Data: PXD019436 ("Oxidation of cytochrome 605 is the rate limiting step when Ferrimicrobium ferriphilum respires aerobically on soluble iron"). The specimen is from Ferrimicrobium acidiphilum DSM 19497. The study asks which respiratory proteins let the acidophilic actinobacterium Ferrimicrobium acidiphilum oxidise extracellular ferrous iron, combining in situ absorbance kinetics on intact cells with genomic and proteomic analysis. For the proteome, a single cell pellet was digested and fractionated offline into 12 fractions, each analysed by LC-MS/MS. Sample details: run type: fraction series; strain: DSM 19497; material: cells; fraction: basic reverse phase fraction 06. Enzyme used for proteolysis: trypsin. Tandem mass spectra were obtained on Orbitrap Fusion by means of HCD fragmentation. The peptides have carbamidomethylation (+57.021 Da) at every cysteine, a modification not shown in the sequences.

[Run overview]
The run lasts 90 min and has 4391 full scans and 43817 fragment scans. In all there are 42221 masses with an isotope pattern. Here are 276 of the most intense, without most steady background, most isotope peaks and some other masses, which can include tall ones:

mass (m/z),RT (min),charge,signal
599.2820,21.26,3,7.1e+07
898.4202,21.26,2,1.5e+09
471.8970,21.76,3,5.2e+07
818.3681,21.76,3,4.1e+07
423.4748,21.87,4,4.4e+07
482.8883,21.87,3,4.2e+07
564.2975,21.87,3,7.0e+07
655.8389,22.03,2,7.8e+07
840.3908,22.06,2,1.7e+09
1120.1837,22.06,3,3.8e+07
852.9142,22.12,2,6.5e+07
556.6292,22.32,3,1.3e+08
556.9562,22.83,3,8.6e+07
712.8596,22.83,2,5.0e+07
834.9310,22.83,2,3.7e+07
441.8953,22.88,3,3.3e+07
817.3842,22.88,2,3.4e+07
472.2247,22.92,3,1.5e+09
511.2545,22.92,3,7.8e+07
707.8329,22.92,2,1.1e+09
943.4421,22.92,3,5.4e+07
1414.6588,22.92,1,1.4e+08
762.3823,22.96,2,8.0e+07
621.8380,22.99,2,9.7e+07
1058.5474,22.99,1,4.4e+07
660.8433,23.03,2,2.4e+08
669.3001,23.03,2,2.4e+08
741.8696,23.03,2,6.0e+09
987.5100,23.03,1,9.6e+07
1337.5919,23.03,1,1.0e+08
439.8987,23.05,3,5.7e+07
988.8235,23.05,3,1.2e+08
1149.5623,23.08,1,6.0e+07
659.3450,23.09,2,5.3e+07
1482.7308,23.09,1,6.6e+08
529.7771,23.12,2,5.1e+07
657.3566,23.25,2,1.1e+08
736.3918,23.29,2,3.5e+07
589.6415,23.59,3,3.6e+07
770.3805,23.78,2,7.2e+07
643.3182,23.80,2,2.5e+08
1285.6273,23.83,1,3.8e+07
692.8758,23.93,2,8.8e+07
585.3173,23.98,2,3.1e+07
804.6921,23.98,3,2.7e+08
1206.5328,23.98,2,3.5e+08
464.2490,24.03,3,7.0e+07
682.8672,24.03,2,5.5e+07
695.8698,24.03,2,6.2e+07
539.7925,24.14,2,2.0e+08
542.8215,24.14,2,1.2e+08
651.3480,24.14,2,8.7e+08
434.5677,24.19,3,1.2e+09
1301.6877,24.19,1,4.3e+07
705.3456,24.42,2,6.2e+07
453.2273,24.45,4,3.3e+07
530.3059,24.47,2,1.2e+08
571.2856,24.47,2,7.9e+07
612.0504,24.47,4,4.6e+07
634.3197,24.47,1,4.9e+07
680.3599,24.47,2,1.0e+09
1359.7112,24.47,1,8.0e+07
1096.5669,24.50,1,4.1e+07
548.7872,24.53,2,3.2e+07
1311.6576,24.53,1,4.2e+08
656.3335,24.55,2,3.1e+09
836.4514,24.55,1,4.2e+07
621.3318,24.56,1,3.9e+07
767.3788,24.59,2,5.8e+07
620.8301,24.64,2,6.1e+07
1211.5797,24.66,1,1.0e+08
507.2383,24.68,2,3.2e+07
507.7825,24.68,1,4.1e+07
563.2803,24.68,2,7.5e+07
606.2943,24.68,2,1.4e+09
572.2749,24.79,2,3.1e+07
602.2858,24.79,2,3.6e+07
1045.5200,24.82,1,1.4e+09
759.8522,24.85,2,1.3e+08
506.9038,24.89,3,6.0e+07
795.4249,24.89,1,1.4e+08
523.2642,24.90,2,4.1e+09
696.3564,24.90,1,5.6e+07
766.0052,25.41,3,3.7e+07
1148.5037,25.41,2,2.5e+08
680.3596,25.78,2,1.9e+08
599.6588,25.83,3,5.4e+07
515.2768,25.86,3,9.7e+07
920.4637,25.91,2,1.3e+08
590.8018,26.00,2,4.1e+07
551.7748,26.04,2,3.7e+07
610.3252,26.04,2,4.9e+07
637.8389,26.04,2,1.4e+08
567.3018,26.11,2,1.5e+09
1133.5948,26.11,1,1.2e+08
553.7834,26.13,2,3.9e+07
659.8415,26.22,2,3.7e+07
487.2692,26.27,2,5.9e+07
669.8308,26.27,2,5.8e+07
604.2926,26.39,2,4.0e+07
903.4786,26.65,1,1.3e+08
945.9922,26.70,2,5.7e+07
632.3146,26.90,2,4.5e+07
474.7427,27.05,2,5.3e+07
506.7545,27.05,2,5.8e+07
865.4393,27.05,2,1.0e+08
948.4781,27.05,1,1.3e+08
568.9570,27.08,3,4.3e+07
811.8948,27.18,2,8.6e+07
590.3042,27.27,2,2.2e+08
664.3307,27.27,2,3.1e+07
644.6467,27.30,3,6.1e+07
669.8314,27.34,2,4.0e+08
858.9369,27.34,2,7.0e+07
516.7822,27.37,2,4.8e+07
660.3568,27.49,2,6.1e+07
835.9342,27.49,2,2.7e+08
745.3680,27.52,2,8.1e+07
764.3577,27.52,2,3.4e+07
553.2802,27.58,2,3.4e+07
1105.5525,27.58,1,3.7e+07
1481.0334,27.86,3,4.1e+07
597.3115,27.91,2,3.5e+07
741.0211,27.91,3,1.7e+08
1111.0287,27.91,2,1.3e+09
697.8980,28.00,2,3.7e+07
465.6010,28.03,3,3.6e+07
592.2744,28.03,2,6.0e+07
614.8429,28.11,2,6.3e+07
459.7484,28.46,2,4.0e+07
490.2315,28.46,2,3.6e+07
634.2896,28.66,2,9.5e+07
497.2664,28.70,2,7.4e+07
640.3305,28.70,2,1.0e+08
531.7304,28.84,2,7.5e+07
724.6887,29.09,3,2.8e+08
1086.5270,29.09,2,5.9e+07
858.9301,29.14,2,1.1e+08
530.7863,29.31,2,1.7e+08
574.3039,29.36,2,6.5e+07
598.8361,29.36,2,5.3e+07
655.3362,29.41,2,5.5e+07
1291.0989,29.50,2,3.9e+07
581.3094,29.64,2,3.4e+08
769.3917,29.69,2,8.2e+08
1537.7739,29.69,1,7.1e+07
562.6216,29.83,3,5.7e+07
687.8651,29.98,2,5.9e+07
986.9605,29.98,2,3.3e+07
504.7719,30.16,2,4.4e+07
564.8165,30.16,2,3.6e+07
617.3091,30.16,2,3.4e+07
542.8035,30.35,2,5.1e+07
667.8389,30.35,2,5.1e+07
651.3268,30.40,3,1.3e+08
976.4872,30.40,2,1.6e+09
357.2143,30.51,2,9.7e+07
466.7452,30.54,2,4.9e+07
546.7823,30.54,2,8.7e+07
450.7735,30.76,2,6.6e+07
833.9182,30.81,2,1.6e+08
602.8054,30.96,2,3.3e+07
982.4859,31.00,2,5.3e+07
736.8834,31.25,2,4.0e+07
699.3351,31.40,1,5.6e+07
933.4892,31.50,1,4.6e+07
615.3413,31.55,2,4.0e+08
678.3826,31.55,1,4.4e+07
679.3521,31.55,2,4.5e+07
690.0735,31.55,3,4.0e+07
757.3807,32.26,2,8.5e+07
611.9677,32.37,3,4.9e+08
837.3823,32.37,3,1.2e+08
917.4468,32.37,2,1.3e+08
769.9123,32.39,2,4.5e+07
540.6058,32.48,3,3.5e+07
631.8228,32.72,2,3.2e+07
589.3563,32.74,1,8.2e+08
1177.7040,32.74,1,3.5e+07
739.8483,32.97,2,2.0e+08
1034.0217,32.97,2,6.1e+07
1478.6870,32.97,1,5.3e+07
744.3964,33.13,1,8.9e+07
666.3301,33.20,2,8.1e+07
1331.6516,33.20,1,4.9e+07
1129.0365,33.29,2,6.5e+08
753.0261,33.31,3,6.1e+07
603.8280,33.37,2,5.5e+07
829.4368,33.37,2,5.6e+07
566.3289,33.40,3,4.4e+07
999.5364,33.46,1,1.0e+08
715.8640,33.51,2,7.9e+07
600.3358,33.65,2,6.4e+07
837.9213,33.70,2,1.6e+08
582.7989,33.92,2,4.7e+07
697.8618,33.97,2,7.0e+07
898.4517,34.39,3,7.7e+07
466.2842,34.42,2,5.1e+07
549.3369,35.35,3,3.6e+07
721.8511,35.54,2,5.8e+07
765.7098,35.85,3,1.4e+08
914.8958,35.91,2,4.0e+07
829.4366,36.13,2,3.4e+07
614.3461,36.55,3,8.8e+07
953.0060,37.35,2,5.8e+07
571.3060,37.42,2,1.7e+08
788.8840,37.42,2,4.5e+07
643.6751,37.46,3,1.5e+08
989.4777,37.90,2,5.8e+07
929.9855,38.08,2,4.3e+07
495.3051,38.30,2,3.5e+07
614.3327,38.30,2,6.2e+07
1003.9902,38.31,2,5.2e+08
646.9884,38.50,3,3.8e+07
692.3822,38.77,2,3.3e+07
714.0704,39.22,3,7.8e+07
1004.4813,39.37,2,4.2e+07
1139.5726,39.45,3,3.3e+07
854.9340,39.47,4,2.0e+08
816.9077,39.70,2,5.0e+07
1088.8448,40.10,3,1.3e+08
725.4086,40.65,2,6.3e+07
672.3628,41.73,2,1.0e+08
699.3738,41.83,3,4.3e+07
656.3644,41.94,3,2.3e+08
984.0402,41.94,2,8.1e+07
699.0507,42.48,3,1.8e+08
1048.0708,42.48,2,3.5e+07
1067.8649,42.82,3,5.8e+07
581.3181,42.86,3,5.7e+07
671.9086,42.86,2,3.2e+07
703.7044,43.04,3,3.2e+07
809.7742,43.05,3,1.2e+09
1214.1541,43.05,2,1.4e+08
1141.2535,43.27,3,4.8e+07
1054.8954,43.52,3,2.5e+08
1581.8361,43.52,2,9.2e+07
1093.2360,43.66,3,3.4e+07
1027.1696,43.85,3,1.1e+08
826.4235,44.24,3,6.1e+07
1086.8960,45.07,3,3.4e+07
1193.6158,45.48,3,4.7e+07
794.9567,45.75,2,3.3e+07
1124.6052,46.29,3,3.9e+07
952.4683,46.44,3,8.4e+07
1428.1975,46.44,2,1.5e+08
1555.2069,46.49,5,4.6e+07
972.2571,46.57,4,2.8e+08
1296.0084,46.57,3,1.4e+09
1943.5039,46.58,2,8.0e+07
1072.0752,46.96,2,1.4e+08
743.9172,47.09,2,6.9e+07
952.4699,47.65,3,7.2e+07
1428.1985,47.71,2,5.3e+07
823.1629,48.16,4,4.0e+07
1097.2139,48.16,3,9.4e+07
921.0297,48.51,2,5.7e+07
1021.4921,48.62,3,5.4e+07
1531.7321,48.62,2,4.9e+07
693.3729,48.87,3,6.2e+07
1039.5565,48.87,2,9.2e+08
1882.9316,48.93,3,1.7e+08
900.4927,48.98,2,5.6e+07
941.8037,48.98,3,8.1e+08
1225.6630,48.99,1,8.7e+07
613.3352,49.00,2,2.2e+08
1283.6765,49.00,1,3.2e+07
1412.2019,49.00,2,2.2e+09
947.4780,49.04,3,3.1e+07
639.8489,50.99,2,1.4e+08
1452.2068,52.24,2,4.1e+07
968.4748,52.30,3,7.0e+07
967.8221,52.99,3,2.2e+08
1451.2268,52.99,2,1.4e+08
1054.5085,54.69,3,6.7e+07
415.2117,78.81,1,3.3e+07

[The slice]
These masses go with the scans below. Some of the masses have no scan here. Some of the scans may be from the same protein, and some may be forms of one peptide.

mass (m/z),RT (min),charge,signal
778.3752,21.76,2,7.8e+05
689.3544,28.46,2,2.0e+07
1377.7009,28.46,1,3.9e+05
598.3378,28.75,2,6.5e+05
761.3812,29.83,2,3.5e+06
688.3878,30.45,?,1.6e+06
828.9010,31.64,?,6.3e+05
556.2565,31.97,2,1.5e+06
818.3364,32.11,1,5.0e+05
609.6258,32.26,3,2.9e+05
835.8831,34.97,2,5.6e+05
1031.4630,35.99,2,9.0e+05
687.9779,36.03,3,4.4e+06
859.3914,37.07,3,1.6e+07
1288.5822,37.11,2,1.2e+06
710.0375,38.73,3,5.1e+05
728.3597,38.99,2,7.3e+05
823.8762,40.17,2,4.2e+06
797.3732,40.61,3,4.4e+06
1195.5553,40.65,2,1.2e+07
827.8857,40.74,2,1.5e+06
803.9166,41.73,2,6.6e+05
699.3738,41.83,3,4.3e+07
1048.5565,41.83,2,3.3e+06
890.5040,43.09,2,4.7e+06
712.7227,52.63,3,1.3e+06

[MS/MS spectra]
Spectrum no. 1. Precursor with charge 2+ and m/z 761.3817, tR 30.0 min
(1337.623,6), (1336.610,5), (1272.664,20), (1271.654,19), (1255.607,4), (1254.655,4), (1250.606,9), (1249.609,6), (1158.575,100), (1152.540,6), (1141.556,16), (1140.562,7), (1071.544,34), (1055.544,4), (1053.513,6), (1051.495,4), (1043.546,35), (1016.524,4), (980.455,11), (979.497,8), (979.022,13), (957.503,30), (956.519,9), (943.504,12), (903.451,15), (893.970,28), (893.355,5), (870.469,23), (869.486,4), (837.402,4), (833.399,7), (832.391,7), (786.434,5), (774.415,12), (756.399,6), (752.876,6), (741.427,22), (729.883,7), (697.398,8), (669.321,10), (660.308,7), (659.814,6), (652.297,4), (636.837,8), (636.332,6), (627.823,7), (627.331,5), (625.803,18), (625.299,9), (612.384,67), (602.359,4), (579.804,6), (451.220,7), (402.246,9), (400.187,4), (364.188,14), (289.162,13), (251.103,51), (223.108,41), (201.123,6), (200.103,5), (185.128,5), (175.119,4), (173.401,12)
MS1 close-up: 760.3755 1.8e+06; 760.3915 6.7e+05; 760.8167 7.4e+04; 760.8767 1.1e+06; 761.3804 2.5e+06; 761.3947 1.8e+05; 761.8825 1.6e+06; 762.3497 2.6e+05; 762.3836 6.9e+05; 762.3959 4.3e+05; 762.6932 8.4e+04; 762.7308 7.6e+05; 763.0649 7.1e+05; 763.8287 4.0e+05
Top hit: SYISNSQ[+0.9840]Q[+0.9840]PLLNR (0.95)
Protein: Penicillin-binding protein A (pbpA, A0A0D8FUB7)
Annotation: 1158.575 [y(10)], 612.384 [y(5)], 251.103 [b(2)], 223.108 [a(2)], 1071.544 [y(9)], 957.503 [y(8)], 870.469 [y(7)], 741.427 [y(6)], 1272.664 [y(11) isotope], 1271.654 [y(11)], 1141.556 [y(10)-NH3], 364.188 [b(3)], 289.162 [y(2)], 402.246 [y(3)], 636.837 [y(11)++ isotope], 1140.562 [y(10)-H2O], 627.823 [y(11)-NH3++], 451.220 [b(4)], 636.332 [y(11)++], 201.123 [int IS], 627.331 [y(11)-H2O++], 893.355 [b(8)-NH3], 652.297 [b(6)], 175.119 [y(1)]

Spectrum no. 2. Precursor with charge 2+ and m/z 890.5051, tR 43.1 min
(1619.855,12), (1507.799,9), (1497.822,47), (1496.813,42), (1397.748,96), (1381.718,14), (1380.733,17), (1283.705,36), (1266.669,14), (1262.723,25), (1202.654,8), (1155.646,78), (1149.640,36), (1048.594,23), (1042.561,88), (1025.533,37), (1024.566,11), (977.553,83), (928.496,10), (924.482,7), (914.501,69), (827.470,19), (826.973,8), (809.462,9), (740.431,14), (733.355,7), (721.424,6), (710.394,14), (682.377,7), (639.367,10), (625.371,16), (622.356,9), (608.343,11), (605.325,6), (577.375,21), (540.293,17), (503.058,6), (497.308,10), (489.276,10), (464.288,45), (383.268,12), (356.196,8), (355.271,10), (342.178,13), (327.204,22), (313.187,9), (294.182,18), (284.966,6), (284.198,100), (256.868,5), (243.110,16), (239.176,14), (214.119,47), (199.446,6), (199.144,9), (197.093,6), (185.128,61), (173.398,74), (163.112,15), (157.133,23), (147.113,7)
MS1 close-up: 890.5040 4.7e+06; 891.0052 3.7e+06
Top hit: ALVVNQLQSSYLGLFK (0.99)
Protein: HTH-type transcriptional regulator BetI (betI2, A0A0D8FQ59)
Annotation: 284.198 [b(3)], 1397.748 [y(12)], 1042.561 [y(9)], 1155.646 [y(10)], 914.501 [y(8)], 185.128 [b(2)], 214.119 [int VN], 1497.822 [y(13) isotope], 464.288 [y(4)], 1496.813 [y(13)], 1025.533 [y(9)-NH3], 1283.705 [y(11)], 157.133 [a(2)], 577.375 [y(5)], 827.470 [y(7)], 294.182 [y(2)], 1380.733 [y(12)-NH3], 243.110 [int NQ], 625.371 [b(6)], 740.431 [y(6)], 1266.669 [y(11)-NH3], 342.178 [int VNQ], 383.268 [b(4)], 608.343 [b(6)-NH3], 497.308 [b(5)], 355.271 [a(4)], 199.144 [int VV], 313.187 [int VVN], 809.462 [y(7)-H2O], 356.196 [int NQL], 147.113 [y(1)], 721.424 [b(7)-NH3]

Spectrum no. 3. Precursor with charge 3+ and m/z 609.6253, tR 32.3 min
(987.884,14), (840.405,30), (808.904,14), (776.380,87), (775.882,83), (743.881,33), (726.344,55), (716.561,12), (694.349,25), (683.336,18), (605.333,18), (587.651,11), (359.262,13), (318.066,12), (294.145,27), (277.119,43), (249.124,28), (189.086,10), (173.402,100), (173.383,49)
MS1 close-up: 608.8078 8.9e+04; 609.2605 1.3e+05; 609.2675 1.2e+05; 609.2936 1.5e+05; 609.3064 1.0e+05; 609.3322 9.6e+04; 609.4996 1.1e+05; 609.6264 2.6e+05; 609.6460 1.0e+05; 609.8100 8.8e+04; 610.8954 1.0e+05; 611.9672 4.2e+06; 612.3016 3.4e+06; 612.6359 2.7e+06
Top hit: FEVSDLSEIEAEM[+15.9949]RR (0.60)
Protein: Threonine--tRNA ligase (thrZ, A0A0D8FXE8), if the peptide is right
Annotation: 776.380 [y(13)++ isotope], 775.882 [y(13)++], 726.344 [y(12)++], 277.119 [b(2)], 743.881 [y(13)-CH4SO++], 840.405 [y(14)++], 249.124 [a(2)], 694.349 [y(12)-CH4SO++]

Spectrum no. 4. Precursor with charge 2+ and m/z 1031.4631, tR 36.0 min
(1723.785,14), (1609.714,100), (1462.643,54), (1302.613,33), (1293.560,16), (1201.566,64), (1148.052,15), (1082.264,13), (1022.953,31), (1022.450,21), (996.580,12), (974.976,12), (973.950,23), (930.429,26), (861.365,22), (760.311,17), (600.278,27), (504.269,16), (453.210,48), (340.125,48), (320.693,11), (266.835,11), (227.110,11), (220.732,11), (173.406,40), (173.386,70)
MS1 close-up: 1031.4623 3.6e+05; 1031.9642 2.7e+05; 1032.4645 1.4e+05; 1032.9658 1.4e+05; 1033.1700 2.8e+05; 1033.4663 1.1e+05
Top hit: DSHIFCTPDQLEDELSR (0.99)
Protein: Threonine--tRNA ligase (thrZ, A0A0D8FXE8)
Annotation: 1609.714 [y(13)], 1201.566 [y(10)], 1462.643 [y(12)], 340.125 [b(3)], 453.210 [b(4)], 1302.613 [y(11)], 1022.953 [p-NH3++], 600.278 [b(5)], 930.429 [y(15)++], 973.950 [y(16)++], 861.365 [b(7)], 1022.450 [p-H2O++], 760.311 [b(6)], 504.269 [y(4)]

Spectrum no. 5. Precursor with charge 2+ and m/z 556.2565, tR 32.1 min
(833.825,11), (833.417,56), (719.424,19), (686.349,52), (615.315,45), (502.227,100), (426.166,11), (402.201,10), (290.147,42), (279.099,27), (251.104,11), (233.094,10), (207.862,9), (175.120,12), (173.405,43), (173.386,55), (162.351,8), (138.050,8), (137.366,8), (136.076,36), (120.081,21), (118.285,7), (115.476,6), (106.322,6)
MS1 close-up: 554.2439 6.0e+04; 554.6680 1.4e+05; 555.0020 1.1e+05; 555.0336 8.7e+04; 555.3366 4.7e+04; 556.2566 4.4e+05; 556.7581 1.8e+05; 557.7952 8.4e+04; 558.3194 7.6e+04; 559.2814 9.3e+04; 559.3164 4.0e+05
Top hit: YDFALPDDR (0.99)
Protein: Threonine--tRNA ligase (thrZ, A0A0D8FXE8)
Annotation: 502.227 [y(4)], 833.417 [y(7)], 686.349 [y(6)], 615.315 [y(5)], 290.147 [y(2)], 136.076 [immonium Y], 279.099 [b(2)], 120.081 [immonium F], 175.120 [y(1)], 251.104 [a(2)], 426.166 [b(3)]

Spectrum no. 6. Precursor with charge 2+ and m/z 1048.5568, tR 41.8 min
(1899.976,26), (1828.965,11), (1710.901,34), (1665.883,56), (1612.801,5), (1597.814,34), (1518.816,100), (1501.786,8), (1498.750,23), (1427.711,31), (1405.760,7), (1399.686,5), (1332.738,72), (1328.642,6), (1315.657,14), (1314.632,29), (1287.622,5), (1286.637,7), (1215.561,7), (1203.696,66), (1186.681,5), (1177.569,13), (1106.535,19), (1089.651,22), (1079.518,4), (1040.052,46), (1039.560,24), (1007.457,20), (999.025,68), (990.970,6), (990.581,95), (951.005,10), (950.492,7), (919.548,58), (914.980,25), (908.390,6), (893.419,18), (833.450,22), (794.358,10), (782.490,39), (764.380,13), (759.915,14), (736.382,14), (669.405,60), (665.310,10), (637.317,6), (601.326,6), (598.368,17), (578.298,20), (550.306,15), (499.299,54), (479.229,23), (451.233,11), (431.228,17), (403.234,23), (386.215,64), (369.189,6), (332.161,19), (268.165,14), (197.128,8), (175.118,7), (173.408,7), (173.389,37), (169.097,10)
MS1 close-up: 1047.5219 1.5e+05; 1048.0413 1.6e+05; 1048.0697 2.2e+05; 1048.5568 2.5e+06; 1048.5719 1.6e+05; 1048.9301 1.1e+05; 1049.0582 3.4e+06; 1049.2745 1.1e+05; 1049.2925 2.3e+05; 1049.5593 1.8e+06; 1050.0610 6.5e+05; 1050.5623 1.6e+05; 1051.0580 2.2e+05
Top hit: VPAYFWENVAHIAVLPNR (0.99)
Protein: Pseudomonalisin (pcp3, A0A0D8FWC4)
Annotation: 1518.816 [y(13)], 990.581 [y(9)], 1332.738 [y(12)], 999.025 [y(17)++], 1203.696 [y(11)], 386.215 [y(3)], 669.405 [y(6)], 919.548 [y(8)], 1665.883 [y(14)], 499.299 [y(4)], 1040.052 [p-NH3++], 782.490 [y(7)], 1597.814 [b(14)], 1710.901 [b(15)], 1427.711 [b(12)], 1314.632 [b(11)], 1899.976 [y(16)], 914.980 [y(15)++], 1039.560 [p-H2O++], 1498.750 [b(13)], 479.229 [int PAYF], 403.234 [a(4)], 1089.651 [y(10)], 833.450 [y(14)++], 578.298 [b(5)], 1007.457 [b(8)], 332.161 [int PAY], 1106.535 [b(9)], 893.419 [b(7)], 431.228 [b(4)], 598.368 [y(5)], 550.306 [a(5)], 268.165 [b(3)], 736.382 [a(6)], 759.915 [y(13)++], 764.380 [b(6)], 1177.569 [b(10)], 1828.965 [y(15)], 665.310 [int PAYFW], 169.097 [int PA], 197.128 [b(2)], 1501.786 [y(13)-NH3], 175.118 [y(1)], 1286.637 [a(11)], 950.492 [y(16)++], 369.189 [y(3)-NH3], 1186.681 [y(11)-NH3]

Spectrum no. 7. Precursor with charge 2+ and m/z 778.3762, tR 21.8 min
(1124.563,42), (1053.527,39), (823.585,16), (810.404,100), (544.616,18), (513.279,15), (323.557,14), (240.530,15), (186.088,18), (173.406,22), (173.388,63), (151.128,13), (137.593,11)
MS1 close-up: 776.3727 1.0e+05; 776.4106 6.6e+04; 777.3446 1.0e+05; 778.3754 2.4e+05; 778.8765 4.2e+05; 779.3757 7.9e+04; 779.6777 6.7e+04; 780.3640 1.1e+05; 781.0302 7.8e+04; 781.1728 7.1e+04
Top hit: GQVM[+15.9949]AGSVPSTSQYK (0.90)
Protein: Penicillin-binding protein A (pbpA, A0A0D8FUB7)
Annotation: 810.404 [y(7)], 1124.563 [y(11)], 1053.527 [y(10)], 186.088 [b(2)]

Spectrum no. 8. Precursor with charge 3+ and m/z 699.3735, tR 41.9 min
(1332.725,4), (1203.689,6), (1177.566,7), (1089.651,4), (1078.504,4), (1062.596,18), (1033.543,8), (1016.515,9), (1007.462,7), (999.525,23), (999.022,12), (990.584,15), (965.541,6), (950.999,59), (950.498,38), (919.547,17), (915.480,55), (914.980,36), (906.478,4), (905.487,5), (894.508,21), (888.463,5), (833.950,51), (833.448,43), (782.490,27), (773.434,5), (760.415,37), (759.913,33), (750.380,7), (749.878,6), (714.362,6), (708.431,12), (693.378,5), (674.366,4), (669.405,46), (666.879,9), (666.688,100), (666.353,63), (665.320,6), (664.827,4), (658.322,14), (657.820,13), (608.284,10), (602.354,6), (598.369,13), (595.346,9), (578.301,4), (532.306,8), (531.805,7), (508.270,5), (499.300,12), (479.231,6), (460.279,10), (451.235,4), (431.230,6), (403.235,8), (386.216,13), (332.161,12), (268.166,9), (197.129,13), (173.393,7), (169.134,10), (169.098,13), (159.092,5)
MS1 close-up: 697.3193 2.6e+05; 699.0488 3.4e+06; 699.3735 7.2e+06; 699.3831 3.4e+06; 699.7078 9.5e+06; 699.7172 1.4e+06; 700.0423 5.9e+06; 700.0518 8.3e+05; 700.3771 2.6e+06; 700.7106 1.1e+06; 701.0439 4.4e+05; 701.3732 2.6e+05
The same neutral mass as scan 6, in a different charge state and at about the same time. Shared peaks include scan 6's y(9), y(10), y(11), y(13)++, y(14)++, y(15)++, y(16)++ and y(17)++.
Top hit: VPAYFWENVAHIAVLPNR (0.99)
Protein: Pseudomonalisin (pcp3, A0A0D8FWC4)
Annotation: 666.688 [y(17)+++ isotope], 666.353 [y(17)+++], 950.999 [y(16)++ isotope], 915.480 [y(15)++ isotope], 833.950 [y(14)++ isotope], 669.405 [y(6)], 833.448 [y(14)++], 950.498 [y(16)++], 760.415 [y(13)++ isotope], 914.980 [y(15)++], 759.913 [y(13)++], 782.490 [y(7)], 999.525 [y(17)++ isotope], 919.547 [y(8)], 990.584 [y(9)], 658.322 [b(11)++ isotope], 169.098 [int PA], 657.820 [b(11)++], 386.216 [y(3)], 598.369 [y(5)], 197.129 [b(2)], 999.022 [y(17)++], 332.161 [int PAY], 499.300 [y(4)], 169.134 [a(2)], 460.279 [y(8)++], 666.879 [y(12)++], 268.166 [b(3)], 403.235 [a(4)], 1177.566 [b(10)], 750.380 [b(13)++ isotope], 1007.462 [b(8)], 602.354 [y(11)++], 749.878 [b(13)++], 479.231 [int PAYF], 431.230 [b(4)], 714.362 [b(12)++], 1203.689 [y(11)], 159.092 [immonium W], 693.378 [p-H2O+++], 578.301 [b(5)], 1089.651 [y(10)]
Probably co-isolated: QALQHLVDQPAWITSFLK [z=3] - 595.346 [y(5)], 708.431 [y(6)], 894.508 [y(7)], 905.487 [b(8)], 965.541 [y(8)], 1033.543 [b(9)], 1062.596 [y(9)]

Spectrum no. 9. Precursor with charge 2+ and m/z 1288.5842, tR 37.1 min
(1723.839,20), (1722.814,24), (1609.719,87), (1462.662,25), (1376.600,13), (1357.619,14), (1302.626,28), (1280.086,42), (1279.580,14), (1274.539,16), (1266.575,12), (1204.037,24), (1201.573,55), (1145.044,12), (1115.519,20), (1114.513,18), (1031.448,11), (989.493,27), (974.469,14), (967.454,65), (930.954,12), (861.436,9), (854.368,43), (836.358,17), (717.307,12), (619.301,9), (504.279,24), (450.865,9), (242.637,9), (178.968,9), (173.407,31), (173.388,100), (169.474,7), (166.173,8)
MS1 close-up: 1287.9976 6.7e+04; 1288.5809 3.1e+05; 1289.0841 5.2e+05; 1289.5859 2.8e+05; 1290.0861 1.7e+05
Compared with scan 4, this peptide measures about 514.24 Da heavier. The peaks in common include scan 4's y(4), y(10), y(11), y(12) and y(13). Moved by the same mass: scan 4's b(3) to 854.368 (b(8) here), b(4) to 967.454 (b(9) here), b(5) to 1114.513 (b(10) here), b(6) to 1274.539 (b(11) here).
Top hit: GLTQDDSHIFCTPDQLEDELSR (0.99)
Protein: Threonine--tRNA ligase (thrZ, A0A0D8FXE8)
Annotation: 1609.719 [y(13)], 967.454 [b(9)], 1201.573 [y(10)], 854.368 [b(8)], 1280.086 [p-NH3++], 1302.626 [y(11)], 989.493 [y(8)], 1462.662 [y(12)], 1722.814 [y(14)], 504.279 [y(4)], 1115.519 [b(10) isotope], 1114.513 [b(10)], 836.358 [b(8)-H2O], 1274.539 [b(11)], 1279.580 [p-H2O++], 717.307 [b(7)], 1031.448 [y(17)++], 861.436 [y(7)], 619.301 [y(5)]

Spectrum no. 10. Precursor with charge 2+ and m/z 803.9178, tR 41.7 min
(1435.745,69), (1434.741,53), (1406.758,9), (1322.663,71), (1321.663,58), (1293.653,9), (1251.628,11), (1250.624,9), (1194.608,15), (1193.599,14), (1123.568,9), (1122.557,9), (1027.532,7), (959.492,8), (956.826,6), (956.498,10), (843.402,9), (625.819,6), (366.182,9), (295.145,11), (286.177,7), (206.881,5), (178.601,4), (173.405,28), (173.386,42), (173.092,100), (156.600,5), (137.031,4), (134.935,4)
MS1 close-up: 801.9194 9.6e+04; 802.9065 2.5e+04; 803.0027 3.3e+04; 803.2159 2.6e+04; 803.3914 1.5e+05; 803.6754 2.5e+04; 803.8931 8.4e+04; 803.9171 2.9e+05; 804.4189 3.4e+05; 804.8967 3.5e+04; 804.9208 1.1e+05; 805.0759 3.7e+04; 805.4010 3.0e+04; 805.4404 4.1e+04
Top hit: FFAILTEHYAGALPG (0.99)
Protein: Threonine--tRNA ligase (thrZ, A0A0D8FXE8)
Annotation: 173.092 [y(2)], 1322.663 [b(12) isotope], 1435.745 [b(13) isotope], 1321.663 [b(12)], 1434.741 [b(13)], 1194.608 [b(10) isotope], 1193.599 [b(10)], 295.145 [b(2)], 1251.628 [b(11) isotope], 1250.624 [b(11)], 366.182 [b(3)], 1123.568 [b(9) isotope], 1122.557 [b(9)], 1406.758 [a(13)], 959.492 [b(8)], 286.177 [y(3)], 625.819 [b(11)++]

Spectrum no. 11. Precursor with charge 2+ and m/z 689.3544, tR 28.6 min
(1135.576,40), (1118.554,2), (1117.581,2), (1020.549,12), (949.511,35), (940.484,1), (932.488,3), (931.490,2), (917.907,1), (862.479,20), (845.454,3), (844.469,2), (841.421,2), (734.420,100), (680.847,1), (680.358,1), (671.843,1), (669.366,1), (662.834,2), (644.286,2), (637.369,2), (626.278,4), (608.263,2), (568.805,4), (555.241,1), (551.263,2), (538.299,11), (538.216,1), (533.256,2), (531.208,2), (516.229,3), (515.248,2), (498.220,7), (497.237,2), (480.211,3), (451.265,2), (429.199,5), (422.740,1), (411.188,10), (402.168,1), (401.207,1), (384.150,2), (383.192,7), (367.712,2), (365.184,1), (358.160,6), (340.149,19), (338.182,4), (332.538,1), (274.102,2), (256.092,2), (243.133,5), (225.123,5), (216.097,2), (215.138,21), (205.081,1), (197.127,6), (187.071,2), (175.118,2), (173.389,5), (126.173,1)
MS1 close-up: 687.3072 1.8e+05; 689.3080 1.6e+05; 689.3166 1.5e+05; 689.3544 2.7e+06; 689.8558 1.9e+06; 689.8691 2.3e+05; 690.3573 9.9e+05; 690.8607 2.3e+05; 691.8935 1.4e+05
Top hit: EIDASQPVSIYR (0.99)
Protein: Threonine--tRNA ligase (thrZ, A0A0D8FXE8)
Annotation: 734.420 [y(6)], 1135.576 [y(10)], 949.511 [y(8)], 215.138 [a(2)], 862.479 [y(7)], 340.149 [b(3)-H2O], 1020.549 [y(9)], 538.299 [y(4)], 411.188 [b(4)-H2O], 498.220 [b(5)-H2O], 358.160 [b(3)], 197.127 [int PV], 243.133 [b(2)], 225.123 [b(2)-H2O], 429.199 [b(4)], 338.182 [y(2)], 626.278 [b(6)-H2O], 516.229 [b(5)], 932.488 [y(8)-NH3], 845.454 [y(7)-NH3], 644.286 [b(6)], 1118.554 [y(10)-NH3], 451.265 [y(3)], 256.092 [int DAS-H2O], 175.118 [y(1)], 367.712 [y(6)++], 216.097 [int SQ], 274.102 [int DAS], 637.369 [y(5)], 931.490 [y(8)-H2O], 844.469 [y(7)-H2O], 187.071 [int DA], 680.358 [p-H2O++], 680.847 [p-NH3++], 422.740 [y(7)-H2O++]

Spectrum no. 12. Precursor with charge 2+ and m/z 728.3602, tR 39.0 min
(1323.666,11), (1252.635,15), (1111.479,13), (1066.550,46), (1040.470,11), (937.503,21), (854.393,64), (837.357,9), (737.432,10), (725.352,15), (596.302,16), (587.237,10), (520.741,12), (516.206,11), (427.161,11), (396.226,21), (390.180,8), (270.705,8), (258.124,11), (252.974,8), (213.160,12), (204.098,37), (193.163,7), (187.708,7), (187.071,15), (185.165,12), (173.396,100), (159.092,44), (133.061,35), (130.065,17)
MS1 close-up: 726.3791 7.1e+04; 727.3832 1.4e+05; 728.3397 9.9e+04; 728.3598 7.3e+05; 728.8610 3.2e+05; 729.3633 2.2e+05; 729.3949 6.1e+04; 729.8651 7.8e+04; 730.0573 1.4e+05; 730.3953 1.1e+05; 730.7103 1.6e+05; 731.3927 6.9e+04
Top hit: VLPVAQEAEEWAN (0.99)
Protein: Threonine--tRNA ligase (thrZ, A0A0D8FXE8)
Annotation: 1066.550 [b(10)], 159.092 [immonium W], 204.098 [y(2)], 133.061 [y(1)], 937.503 [b(9)], 396.226 [int PVAQ], 187.071 [y(2)-NH3], 1252.635 [b(11)], 185.165 [a(2)], 213.160 [b(2)], 1323.666 [b(12)], 258.124 [int WA], 737.432 [b(7)], 390.180 [y(3)]

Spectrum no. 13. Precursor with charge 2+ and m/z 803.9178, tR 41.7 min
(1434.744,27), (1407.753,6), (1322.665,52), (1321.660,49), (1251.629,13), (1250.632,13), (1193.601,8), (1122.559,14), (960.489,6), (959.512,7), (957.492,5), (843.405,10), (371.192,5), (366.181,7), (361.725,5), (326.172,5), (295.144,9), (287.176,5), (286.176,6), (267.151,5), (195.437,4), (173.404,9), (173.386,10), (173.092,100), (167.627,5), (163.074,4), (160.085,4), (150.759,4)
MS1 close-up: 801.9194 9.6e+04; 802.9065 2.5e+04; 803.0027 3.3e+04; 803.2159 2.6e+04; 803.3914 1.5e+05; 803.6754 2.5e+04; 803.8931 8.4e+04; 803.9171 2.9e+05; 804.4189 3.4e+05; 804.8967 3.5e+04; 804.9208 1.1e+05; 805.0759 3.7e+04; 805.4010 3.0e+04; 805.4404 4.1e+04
Same precursor as scan 10 and at about the same time. The peaks in common include that scan's b(3), b(9), b(10), b(11), b(12), b(13), y(2) and y(3).
Top hit: FFAILTEHYAGALPG (0.99)
Protein: Threonine--tRNA ligase (thrZ, A0A0D8FXE8)
Annotation: 173.092 [y(2)], 1322.665 [b(12) isotope], 1321.660 [b(12)], 1434.744 [b(13)], 1122.559 [b(9)], 1251.629 [b(11) isotope], 1250.632 [b(11)], 295.144 [b(2)], 1193.601 [b(10)], 366.181 [b(3)], 286.176 [y(3)], 267.151 [a(2)]

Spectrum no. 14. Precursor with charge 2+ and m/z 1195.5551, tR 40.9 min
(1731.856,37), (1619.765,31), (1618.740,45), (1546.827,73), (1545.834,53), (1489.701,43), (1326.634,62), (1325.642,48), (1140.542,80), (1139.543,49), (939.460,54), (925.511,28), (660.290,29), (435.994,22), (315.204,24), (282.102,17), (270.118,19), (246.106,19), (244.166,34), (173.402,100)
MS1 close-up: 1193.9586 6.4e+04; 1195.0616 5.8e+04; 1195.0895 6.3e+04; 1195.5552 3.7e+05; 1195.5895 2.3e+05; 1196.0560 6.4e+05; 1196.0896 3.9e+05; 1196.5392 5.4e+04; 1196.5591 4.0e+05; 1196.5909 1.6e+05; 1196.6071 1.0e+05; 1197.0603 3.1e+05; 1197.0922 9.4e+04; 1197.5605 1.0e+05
Top hit: SALDASDIEYSVAEGEGAFYAPK (0.90)
Protein: Threonine--tRNA ligase (thrZ, A0A0D8FXE8)
Annotation: 939.460 [y(9)], 1139.543 [y(11)], 1325.642 [y(13)], 244.166 [y(2)], 660.290 [b(7)], 315.204 [y(3)]

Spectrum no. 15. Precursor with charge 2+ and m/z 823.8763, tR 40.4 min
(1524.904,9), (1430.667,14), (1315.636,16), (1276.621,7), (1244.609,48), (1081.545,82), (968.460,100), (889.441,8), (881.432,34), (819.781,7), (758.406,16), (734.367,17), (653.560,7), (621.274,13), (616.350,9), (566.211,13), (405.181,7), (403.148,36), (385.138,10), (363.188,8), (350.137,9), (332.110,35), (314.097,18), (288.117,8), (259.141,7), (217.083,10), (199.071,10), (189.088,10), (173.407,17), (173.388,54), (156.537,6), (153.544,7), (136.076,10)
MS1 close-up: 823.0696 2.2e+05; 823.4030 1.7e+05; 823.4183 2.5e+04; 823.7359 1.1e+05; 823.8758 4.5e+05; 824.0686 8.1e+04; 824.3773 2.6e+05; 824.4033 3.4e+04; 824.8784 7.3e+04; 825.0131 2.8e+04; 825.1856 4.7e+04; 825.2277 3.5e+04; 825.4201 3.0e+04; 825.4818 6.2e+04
Top hit: DTDAYLSFLEESEK (0.99)
Protein: Threonine--tRNA ligase (thrZ, A0A0D8FXE8)
Annotation: 968.460 [y(8)], 1081.545 [y(9)], 1244.609 [y(10)], 403.148 [b(4)], 332.110 [b(3)], 881.432 [y(7)], 314.097 [b(3)-H2O], 1315.636 [y(11)], 1430.667 [y(12)], 566.211 [b(5)], 621.274 [y(5)], 199.071 [b(2)-H2O], 189.088 [a(2)], 136.076 [immonium Y], 385.138 [b(4)-H2O], 217.083 [b(2)], 350.137 [int DAY], 288.117 [int TDA], 363.188 [y(3)]

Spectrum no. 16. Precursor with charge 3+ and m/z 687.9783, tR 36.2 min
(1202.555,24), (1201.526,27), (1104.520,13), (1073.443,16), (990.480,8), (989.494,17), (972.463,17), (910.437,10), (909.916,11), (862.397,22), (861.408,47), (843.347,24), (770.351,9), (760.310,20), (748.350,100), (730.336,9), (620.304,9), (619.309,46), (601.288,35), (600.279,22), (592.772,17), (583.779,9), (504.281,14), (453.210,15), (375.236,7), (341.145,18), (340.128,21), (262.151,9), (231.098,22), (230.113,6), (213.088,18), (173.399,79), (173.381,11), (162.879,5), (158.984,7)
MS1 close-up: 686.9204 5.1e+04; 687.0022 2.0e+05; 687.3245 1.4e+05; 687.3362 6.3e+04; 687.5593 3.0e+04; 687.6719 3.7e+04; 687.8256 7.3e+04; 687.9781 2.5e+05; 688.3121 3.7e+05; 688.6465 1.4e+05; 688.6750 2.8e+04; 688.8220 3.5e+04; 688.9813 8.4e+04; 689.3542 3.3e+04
The same neutral mass as scan 4, at another charge and at about the same time. Recurring here: scan 4's b(3), b(4), b(5), b(6) and y(4).
Top hit: DSHIFCTPDQLEDELSR (0.99)
Protein: Threonine--tRNA ligase (thrZ, A0A0D8FXE8)
Annotation: 748.350 [y(6)], 619.309 [y(5)], 601.288 [y(10)++], 843.347 [b(7)-H2O], 600.279 [b(5)], 340.128 [b(3)], 760.310 [b(6)], 213.088 [int PD], 341.145 [int PDQ], 972.463 [y(8)-NH3], 592.772 [y(10)-NH3++], 989.494 [y(8)], 1073.443 [b(9)], 453.210 [b(4)], 504.281 [y(4)], 1104.520 [y(9)], 730.336 [y(6)-H2O], 262.151 [y(2)], 375.236 [y(3)]

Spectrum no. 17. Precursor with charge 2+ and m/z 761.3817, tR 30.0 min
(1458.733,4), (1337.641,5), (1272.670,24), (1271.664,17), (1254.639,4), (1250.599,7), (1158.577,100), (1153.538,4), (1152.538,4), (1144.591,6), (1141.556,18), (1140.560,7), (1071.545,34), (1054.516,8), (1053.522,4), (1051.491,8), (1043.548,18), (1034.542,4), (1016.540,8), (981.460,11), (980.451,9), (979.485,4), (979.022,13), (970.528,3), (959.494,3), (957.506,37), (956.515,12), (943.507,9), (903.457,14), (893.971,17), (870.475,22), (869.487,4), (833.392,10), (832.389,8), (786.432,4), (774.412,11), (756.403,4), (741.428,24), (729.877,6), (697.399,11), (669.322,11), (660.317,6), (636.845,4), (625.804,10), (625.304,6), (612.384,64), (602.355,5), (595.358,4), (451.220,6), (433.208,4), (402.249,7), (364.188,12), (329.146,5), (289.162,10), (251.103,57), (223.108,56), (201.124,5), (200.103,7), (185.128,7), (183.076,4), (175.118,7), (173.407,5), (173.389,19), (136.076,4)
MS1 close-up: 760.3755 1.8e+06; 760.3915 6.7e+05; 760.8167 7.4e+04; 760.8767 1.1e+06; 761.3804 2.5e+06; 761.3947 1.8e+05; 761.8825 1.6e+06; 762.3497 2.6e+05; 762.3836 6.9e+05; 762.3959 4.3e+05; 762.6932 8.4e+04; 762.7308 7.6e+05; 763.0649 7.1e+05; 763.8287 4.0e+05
The same precursor as scan 1 and at about the same time. Shared peaks include that scan's y(3), y(5), y(6), y(7), y(8), y(9), y(10) and y(11).
Top hit: SYISNSQ[+0.9840]Q[+0.9840]PLLNR (0.98)
Protein: Penicillin-binding protein A (pbpA, A0A0D8FUB7)
Annotation: 1158.577 [y(10)], 612.384 [y(5)], 251.103 [b(2)], 223.108 [a(2)], 957.506 [y(8)], 1071.545 [y(9)], 741.428 [y(6)], 1272.670 [y(11) isotope], 870.475 [y(7)], 1141.556 [y(10)-NH3], 1271.664 [y(11)], 364.188 [b(3)], 289.162 [y(2)], 1054.516 [y(9)-NH3], 175.118 [y(1)], 402.249 [y(3)], 1140.560 [y(10)-H2O], 451.220 [b(4)], 201.124 [int IS], 433.208 [b(4)-H2O], 136.076 [immonium Y], 1254.639 [y(11)-NH3], 595.358 [y(5)-NH3]

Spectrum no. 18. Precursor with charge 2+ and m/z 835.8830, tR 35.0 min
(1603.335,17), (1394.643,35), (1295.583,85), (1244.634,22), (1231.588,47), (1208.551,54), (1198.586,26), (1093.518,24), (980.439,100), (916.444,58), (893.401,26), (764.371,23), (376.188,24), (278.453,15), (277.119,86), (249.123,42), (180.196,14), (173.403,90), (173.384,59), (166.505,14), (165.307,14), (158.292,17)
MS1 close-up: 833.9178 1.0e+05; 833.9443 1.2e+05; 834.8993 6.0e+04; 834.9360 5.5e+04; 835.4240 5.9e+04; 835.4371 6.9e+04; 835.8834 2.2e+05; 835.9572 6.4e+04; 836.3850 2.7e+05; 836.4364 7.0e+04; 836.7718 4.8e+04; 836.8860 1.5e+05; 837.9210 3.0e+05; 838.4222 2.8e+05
Top hit: FEVSDLSEIEAEM[+15.9949]R (0.99)
Protein: Threonine--tRNA ligase (thrZ, A0A0D8FXE8)
Annotation: 980.439 [y(8)], 277.119 [b(2)], 1295.583 [y(11)], 916.444 [y(8)-CH4SO], 1208.551 [y(10)], 1231.588 [y(11)-CH4SO], 249.123 [a(2)], 1394.643 [y(12)], 893.401 [y(7)], 376.188 [b(3)], 1093.518 [y(9)]

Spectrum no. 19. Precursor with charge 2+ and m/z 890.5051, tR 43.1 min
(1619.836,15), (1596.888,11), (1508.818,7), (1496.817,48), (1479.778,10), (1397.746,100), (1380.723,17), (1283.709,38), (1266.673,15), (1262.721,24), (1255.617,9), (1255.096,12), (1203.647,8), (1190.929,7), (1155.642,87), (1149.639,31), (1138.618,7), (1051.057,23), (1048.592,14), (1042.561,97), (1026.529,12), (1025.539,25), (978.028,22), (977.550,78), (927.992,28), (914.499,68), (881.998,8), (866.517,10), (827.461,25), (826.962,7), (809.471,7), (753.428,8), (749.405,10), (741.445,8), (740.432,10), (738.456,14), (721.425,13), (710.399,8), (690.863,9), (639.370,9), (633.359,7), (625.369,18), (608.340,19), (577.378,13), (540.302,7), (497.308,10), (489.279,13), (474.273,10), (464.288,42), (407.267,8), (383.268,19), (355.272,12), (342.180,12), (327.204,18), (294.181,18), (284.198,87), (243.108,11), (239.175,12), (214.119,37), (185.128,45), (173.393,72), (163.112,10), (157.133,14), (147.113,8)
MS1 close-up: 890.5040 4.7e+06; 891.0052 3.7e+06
Same precursor as scan 2 and at about the same time. Recurring here: that scan's y(6), y(7), y(8), y(9), y(10), y(11), y(12) and y(13).
Top hit: ALVVNQLQSSYLGLFK (0.99)
Protein: HTH-type transcriptional regulator BetI (betI2, A0A0D8FQ59)
Annotation: 1397.746 [y(12)], 1042.561 [y(9)], 1155.642 [y(10)], 284.198 [b(3)], 914.499 [y(8)], 1496.817 [y(13)], 185.128 [b(2)], 464.288 [y(4)], 1283.709 [y(11)], 214.119 [int VN], 1025.539 [y(9)-NH3], 827.461 [y(7)], 608.340 [b(6)-NH3], 383.268 [b(4)], 625.369 [b(6)], 294.181 [y(2)], 1380.723 [y(12)-NH3], 1266.673 [y(11)-NH3], 157.133 [a(2)], 738.456 [b(7)], 577.378 [y(5)], 721.425 [b(7)-NH3], 355.272 [a(4)], 342.180 [int VNQ], 243.108 [int NQ], 740.432 [y(6)], 1479.778 [y(13)-NH3], 866.517 [b(8)], 497.308 [b(5)], 690.863 [y(12)-NH3++], 1203.647 [b(11)], 147.113 [y(1)], 407.267 [y(3)], 881.998 [p-NH3++], 1138.618 [y(10)-NH3], 809.471 [y(7)-H2O], 633.359 [y(11)-H2O++]

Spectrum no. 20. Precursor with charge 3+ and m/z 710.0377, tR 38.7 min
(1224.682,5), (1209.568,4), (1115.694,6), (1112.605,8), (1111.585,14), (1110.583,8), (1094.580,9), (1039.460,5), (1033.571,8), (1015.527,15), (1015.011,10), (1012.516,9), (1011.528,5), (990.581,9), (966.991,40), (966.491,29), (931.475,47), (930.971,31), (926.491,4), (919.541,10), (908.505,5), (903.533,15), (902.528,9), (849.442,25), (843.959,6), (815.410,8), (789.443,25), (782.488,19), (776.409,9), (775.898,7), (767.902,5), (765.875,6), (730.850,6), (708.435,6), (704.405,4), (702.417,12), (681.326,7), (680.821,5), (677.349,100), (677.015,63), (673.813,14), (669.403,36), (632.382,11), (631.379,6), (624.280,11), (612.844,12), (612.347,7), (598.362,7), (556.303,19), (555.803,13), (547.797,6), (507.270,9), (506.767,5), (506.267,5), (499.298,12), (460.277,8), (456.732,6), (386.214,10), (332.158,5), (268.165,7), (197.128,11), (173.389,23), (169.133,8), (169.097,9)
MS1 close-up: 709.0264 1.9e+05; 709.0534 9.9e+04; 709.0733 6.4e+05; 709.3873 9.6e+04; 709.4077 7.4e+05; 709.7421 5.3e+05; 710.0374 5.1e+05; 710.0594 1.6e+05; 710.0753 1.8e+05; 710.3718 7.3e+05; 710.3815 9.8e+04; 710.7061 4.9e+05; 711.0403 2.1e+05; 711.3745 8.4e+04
Against scan 6, this peptide measures about 31.99 Da heavier. Recurring here: scan 6's b(3), y(3), y(4), y(5), y(6), y(7), y(8) and y(9). Moved by the same mass, divided by the ion's charge: scan 6's b(8) to 1039.460, b(10) to 1209.568, y(13)++ to 775.898, y(14)++ to 849.442, y(15)++ to 930.971.
Top hit: VPAYFW[+31.9898]ENVAHIAVLPNR (0.85)
Protein: Pseudomonalisin (pcp3, A0A0D8FWC4)
Annotation: 677.349 [y(17)+++ isotope], 677.015 [y(17)+++], 931.475 [y(15)++ isotope], 966.991 [y(16)++ isotope], 669.403 [y(6)], 930.971 [y(15)++], 966.491 [y(16)++], 849.442 [y(14)++], 782.488 [y(7)], 673.813 [b(11)++], 499.298 [y(4)], 197.128 [b(2)], 919.541 [y(8)], 386.214 [y(3)], 1015.011 [y(17)++], 902.528 [y(8)-NH3], 990.581 [y(9)], 169.133 [a(2)], 815.410 [b(14)++], 460.277 [y(8)++], 598.362 [y(5)], 268.165 [b(3)], 775.898 [y(13)++], 765.875 [b(13)++], 1039.460 [b(8)], 332.158 [int PAY], 1209.568 [b(10)]

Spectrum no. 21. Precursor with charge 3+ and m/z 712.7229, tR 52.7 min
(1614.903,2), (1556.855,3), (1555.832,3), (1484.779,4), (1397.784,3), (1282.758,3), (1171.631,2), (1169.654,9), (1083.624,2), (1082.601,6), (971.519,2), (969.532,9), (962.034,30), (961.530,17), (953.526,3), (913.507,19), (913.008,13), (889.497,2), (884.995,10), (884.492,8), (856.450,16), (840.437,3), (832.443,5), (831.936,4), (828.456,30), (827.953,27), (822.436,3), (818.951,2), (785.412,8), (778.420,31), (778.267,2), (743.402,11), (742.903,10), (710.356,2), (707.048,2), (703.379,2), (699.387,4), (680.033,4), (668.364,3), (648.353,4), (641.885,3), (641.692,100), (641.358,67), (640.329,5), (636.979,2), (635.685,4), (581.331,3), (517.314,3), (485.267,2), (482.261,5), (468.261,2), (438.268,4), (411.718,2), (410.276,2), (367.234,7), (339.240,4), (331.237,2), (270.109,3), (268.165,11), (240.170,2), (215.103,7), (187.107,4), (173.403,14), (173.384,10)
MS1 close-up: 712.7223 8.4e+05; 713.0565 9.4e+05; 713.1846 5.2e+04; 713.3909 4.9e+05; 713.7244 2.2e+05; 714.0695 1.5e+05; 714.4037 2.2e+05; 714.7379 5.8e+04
Top hit: VDPGLVASDLSLLAHMWALK (0.99)
Protein: HTH-type transcriptional regulator BetI (betI2, A0A0D8FQ59)
Annotation: 641.692 [y(18)+++ isotope], 641.358 [y(18)+++], 778.420 [y(14)++], 828.456 [y(15)++ isotope], 962.034 [y(18)++ isotope], 827.953 [y(15)++], 913.507 [y(17)++ isotope], 961.530 [y(18)++], 856.450 [y(7)], 913.008 [y(17)++], 743.402 [y(13)++ isotope], 268.165 [int PGL], 742.903 [y(13)++], 884.995 [y(16)++ isotope], 969.532 [y(8)], 1169.654 [y(10)], 785.412 [y(6)], 884.492 [y(16)++], 367.234 [int PGLV], 215.103 [b(2)], 482.261 [b(5)], 1484.779 [y(13)], 187.107 [a(2)], 648.353 [y(5)], 699.387 [y(12)++], 1555.832 [y(14)], 581.331 [b(6)], 517.314 [y(4)], 270.109 [int DPG], 707.048 [p-NH3+++], 818.951 [y(15)-H2O++], 331.237 [y(3)], 485.267 [y(8)++]

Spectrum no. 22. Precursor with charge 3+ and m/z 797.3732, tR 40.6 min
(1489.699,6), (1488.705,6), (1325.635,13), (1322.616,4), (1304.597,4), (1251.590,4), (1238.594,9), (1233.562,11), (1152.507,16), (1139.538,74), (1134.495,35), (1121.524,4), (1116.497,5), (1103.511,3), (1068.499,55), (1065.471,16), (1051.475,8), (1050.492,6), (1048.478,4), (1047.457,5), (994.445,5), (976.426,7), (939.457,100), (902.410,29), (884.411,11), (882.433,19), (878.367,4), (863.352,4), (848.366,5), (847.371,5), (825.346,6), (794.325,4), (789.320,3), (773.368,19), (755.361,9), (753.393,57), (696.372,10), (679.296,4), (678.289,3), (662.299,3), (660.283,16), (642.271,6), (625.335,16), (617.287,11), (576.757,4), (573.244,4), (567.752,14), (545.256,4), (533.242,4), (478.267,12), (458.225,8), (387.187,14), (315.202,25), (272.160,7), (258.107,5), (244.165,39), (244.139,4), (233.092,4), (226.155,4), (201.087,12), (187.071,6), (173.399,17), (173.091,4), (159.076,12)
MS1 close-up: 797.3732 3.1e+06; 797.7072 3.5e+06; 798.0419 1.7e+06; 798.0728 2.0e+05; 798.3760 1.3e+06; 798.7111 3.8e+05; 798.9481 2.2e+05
The same neutral mass as scan 14, in a different charge state and at about the same time. Recurring here: scan 14's b(7), y(2), y(3), y(9), y(11) and y(13).
Top hit: SALDASDIEYSVAEGEGAFYAPK (0.99)
Protein: Threonine--tRNA ligase (thrZ, A0A0D8FXE8)
Annotation: 939.457 [y(9)], 1139.538 [y(11)], 753.393 [y(7)], 1068.499 [y(10)], 244.165 [y(2)], 1134.495 [b(11)-H2O], 902.410 [b(9)], 315.202 [y(3)], 773.368 [b(8)], 882.433 [y(8)], 625.335 [y(5)], 1065.471 [b(10)], 660.283 [b(7)], 1152.507 [b(11)], 387.187 [b(4)], 1325.635 [y(13)], 478.267 [y(4)], 159.076 [b(2)], 201.087 [int AE], 1233.562 [b(12)-H2O], 696.372 [y(6)], 755.361 [b(8)-H2O], 458.225 [b(5)], 1051.475 [y(10)-NH3], 272.160 [b(3)], 187.071 [int DA], 642.271 [b(7)-H2O], 1489.699 [y(14) isotope], 1050.492 [y(10)-H2O], 1488.705 [y(14)], 1047.457 [b(10)-H2O], 258.107 [int AEG], 545.256 [b(6)], 1322.616 [b(13)], 226.155 [y(2)-H2O], 1121.524 [y(11)-H2O], 1304.597 [b(13)-H2O], 173.091 [int AE-CO]

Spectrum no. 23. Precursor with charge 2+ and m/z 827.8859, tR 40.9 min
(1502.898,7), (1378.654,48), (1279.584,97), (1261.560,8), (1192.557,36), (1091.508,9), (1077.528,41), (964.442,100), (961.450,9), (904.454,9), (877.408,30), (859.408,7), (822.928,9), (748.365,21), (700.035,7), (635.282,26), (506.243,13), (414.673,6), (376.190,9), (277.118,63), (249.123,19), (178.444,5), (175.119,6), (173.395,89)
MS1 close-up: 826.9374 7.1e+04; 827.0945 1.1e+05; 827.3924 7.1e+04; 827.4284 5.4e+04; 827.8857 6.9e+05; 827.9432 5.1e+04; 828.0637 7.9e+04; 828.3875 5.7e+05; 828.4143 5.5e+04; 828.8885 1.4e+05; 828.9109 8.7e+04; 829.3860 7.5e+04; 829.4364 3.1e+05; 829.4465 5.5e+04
Against scan 18, this peptide measures about 15.99 Da lighter. Recurring here: scan 18's b(2) and b(3). Shifted by that mass: that scan's y(7) to 877.408, y(8) to 964.442, y(9) to 1077.528, y(10) to 1192.557, y(11) to 1279.584.
Top hit: FEVSDLSEIEAEMR (0.99)
Protein: Threonine--tRNA ligase (thrZ, A0A0D8FXE8)
Annotation: 964.442 [y(8)], 1279.584 [y(11)], 277.118 [b(2)], 1378.654 [y(12)], 1077.528 [y(9)], 1192.557 [y(10)], 877.408 [y(7)], 635.282 [y(5)], 748.365 [y(6)], 249.123 [a(2)], 506.243 [y(4)], 376.190 [b(3)], 859.408 [y(7)-H2O], 175.119 [y(1)]

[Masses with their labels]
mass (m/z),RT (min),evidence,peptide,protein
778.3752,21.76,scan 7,GQVM[+15.9949]AGSVPSTSQYK,pbpA
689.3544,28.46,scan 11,EIDASQPVSIYR,thrZ
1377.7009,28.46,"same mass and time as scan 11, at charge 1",EIDASQPVSIYR,thrZ
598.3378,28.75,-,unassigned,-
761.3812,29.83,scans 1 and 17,SYISNSQ[+0.9840]Q[+0.9840]PLLNR,pbpA
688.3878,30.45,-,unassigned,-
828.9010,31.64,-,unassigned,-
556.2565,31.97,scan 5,YDFALPDDR,thrZ
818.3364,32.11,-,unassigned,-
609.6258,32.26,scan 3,FEVSDLSEIEAEM[+15.9949]RR (uncertain),"thrZ, if the peptide is right"
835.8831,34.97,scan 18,FEVSDLSEIEAEM[+15.9949]R,thrZ
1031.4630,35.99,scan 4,DSHIFCTPDQLEDELSR,thrZ
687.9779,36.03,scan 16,DSHIFCTPDQLEDELSR,thrZ
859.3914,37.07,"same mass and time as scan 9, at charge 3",GLTQDDSHIFCTPDQLEDELSR,thrZ
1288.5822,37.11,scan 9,GLTQDDSHIFCTPDQLEDELSR,thrZ
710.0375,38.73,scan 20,VPAYFW[+31.9898]ENVAHIAVLPNR,pcp3
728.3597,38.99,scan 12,VLPVAQEAEEWAN,thrZ
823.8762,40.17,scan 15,DTDAYLSFLEESEK,thrZ
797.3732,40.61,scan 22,SALDASDIEYSVAEGEGAFYAPK,thrZ
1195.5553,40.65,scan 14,SALDASDIEYSVAEGEGAFYAPK,thrZ
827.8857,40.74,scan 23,FEVSDLSEIEAEMR,thrZ
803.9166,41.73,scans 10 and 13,FFAILTEHYAGALPG,thrZ
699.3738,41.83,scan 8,VPAYFWENVAHIAVLPNR,pcp3
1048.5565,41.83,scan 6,VPAYFWENVAHIAVLPNR,pcp3
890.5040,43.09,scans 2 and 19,ALVVNQLQSSYLGLFK,betI2
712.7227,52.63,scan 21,VDPGLVASDLSLLAHMWALK,betI2

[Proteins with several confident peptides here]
- Scans 1, 7 and 17: 2 peptides of Penicillin-binding protein A (pbpA, A0A0D8FUB7). These scans cover residues 60-74 and 193-205 of its 490 residues.
- Scans 2, 19 and 21: 2 peptides of HTH-type transcriptional regulator BetI (betI2, A0A0D8FQ59). These scans cover residues 164-183 and 207-222 of its 234 residues.
- Scans 4, 5, 9, 10, 11, 12, 13, 14, 15, 16, 18, 22 and 23: 9 peptides of Threonine--tRNA ligase (thrZ, A0A0D8FXE8). These scans cover residues 99-107, 109-122, 160-171, 226-239, 379-400, 444-466, 522-536 and 545-557 of its 643 residues. Scan 3 may belong here too.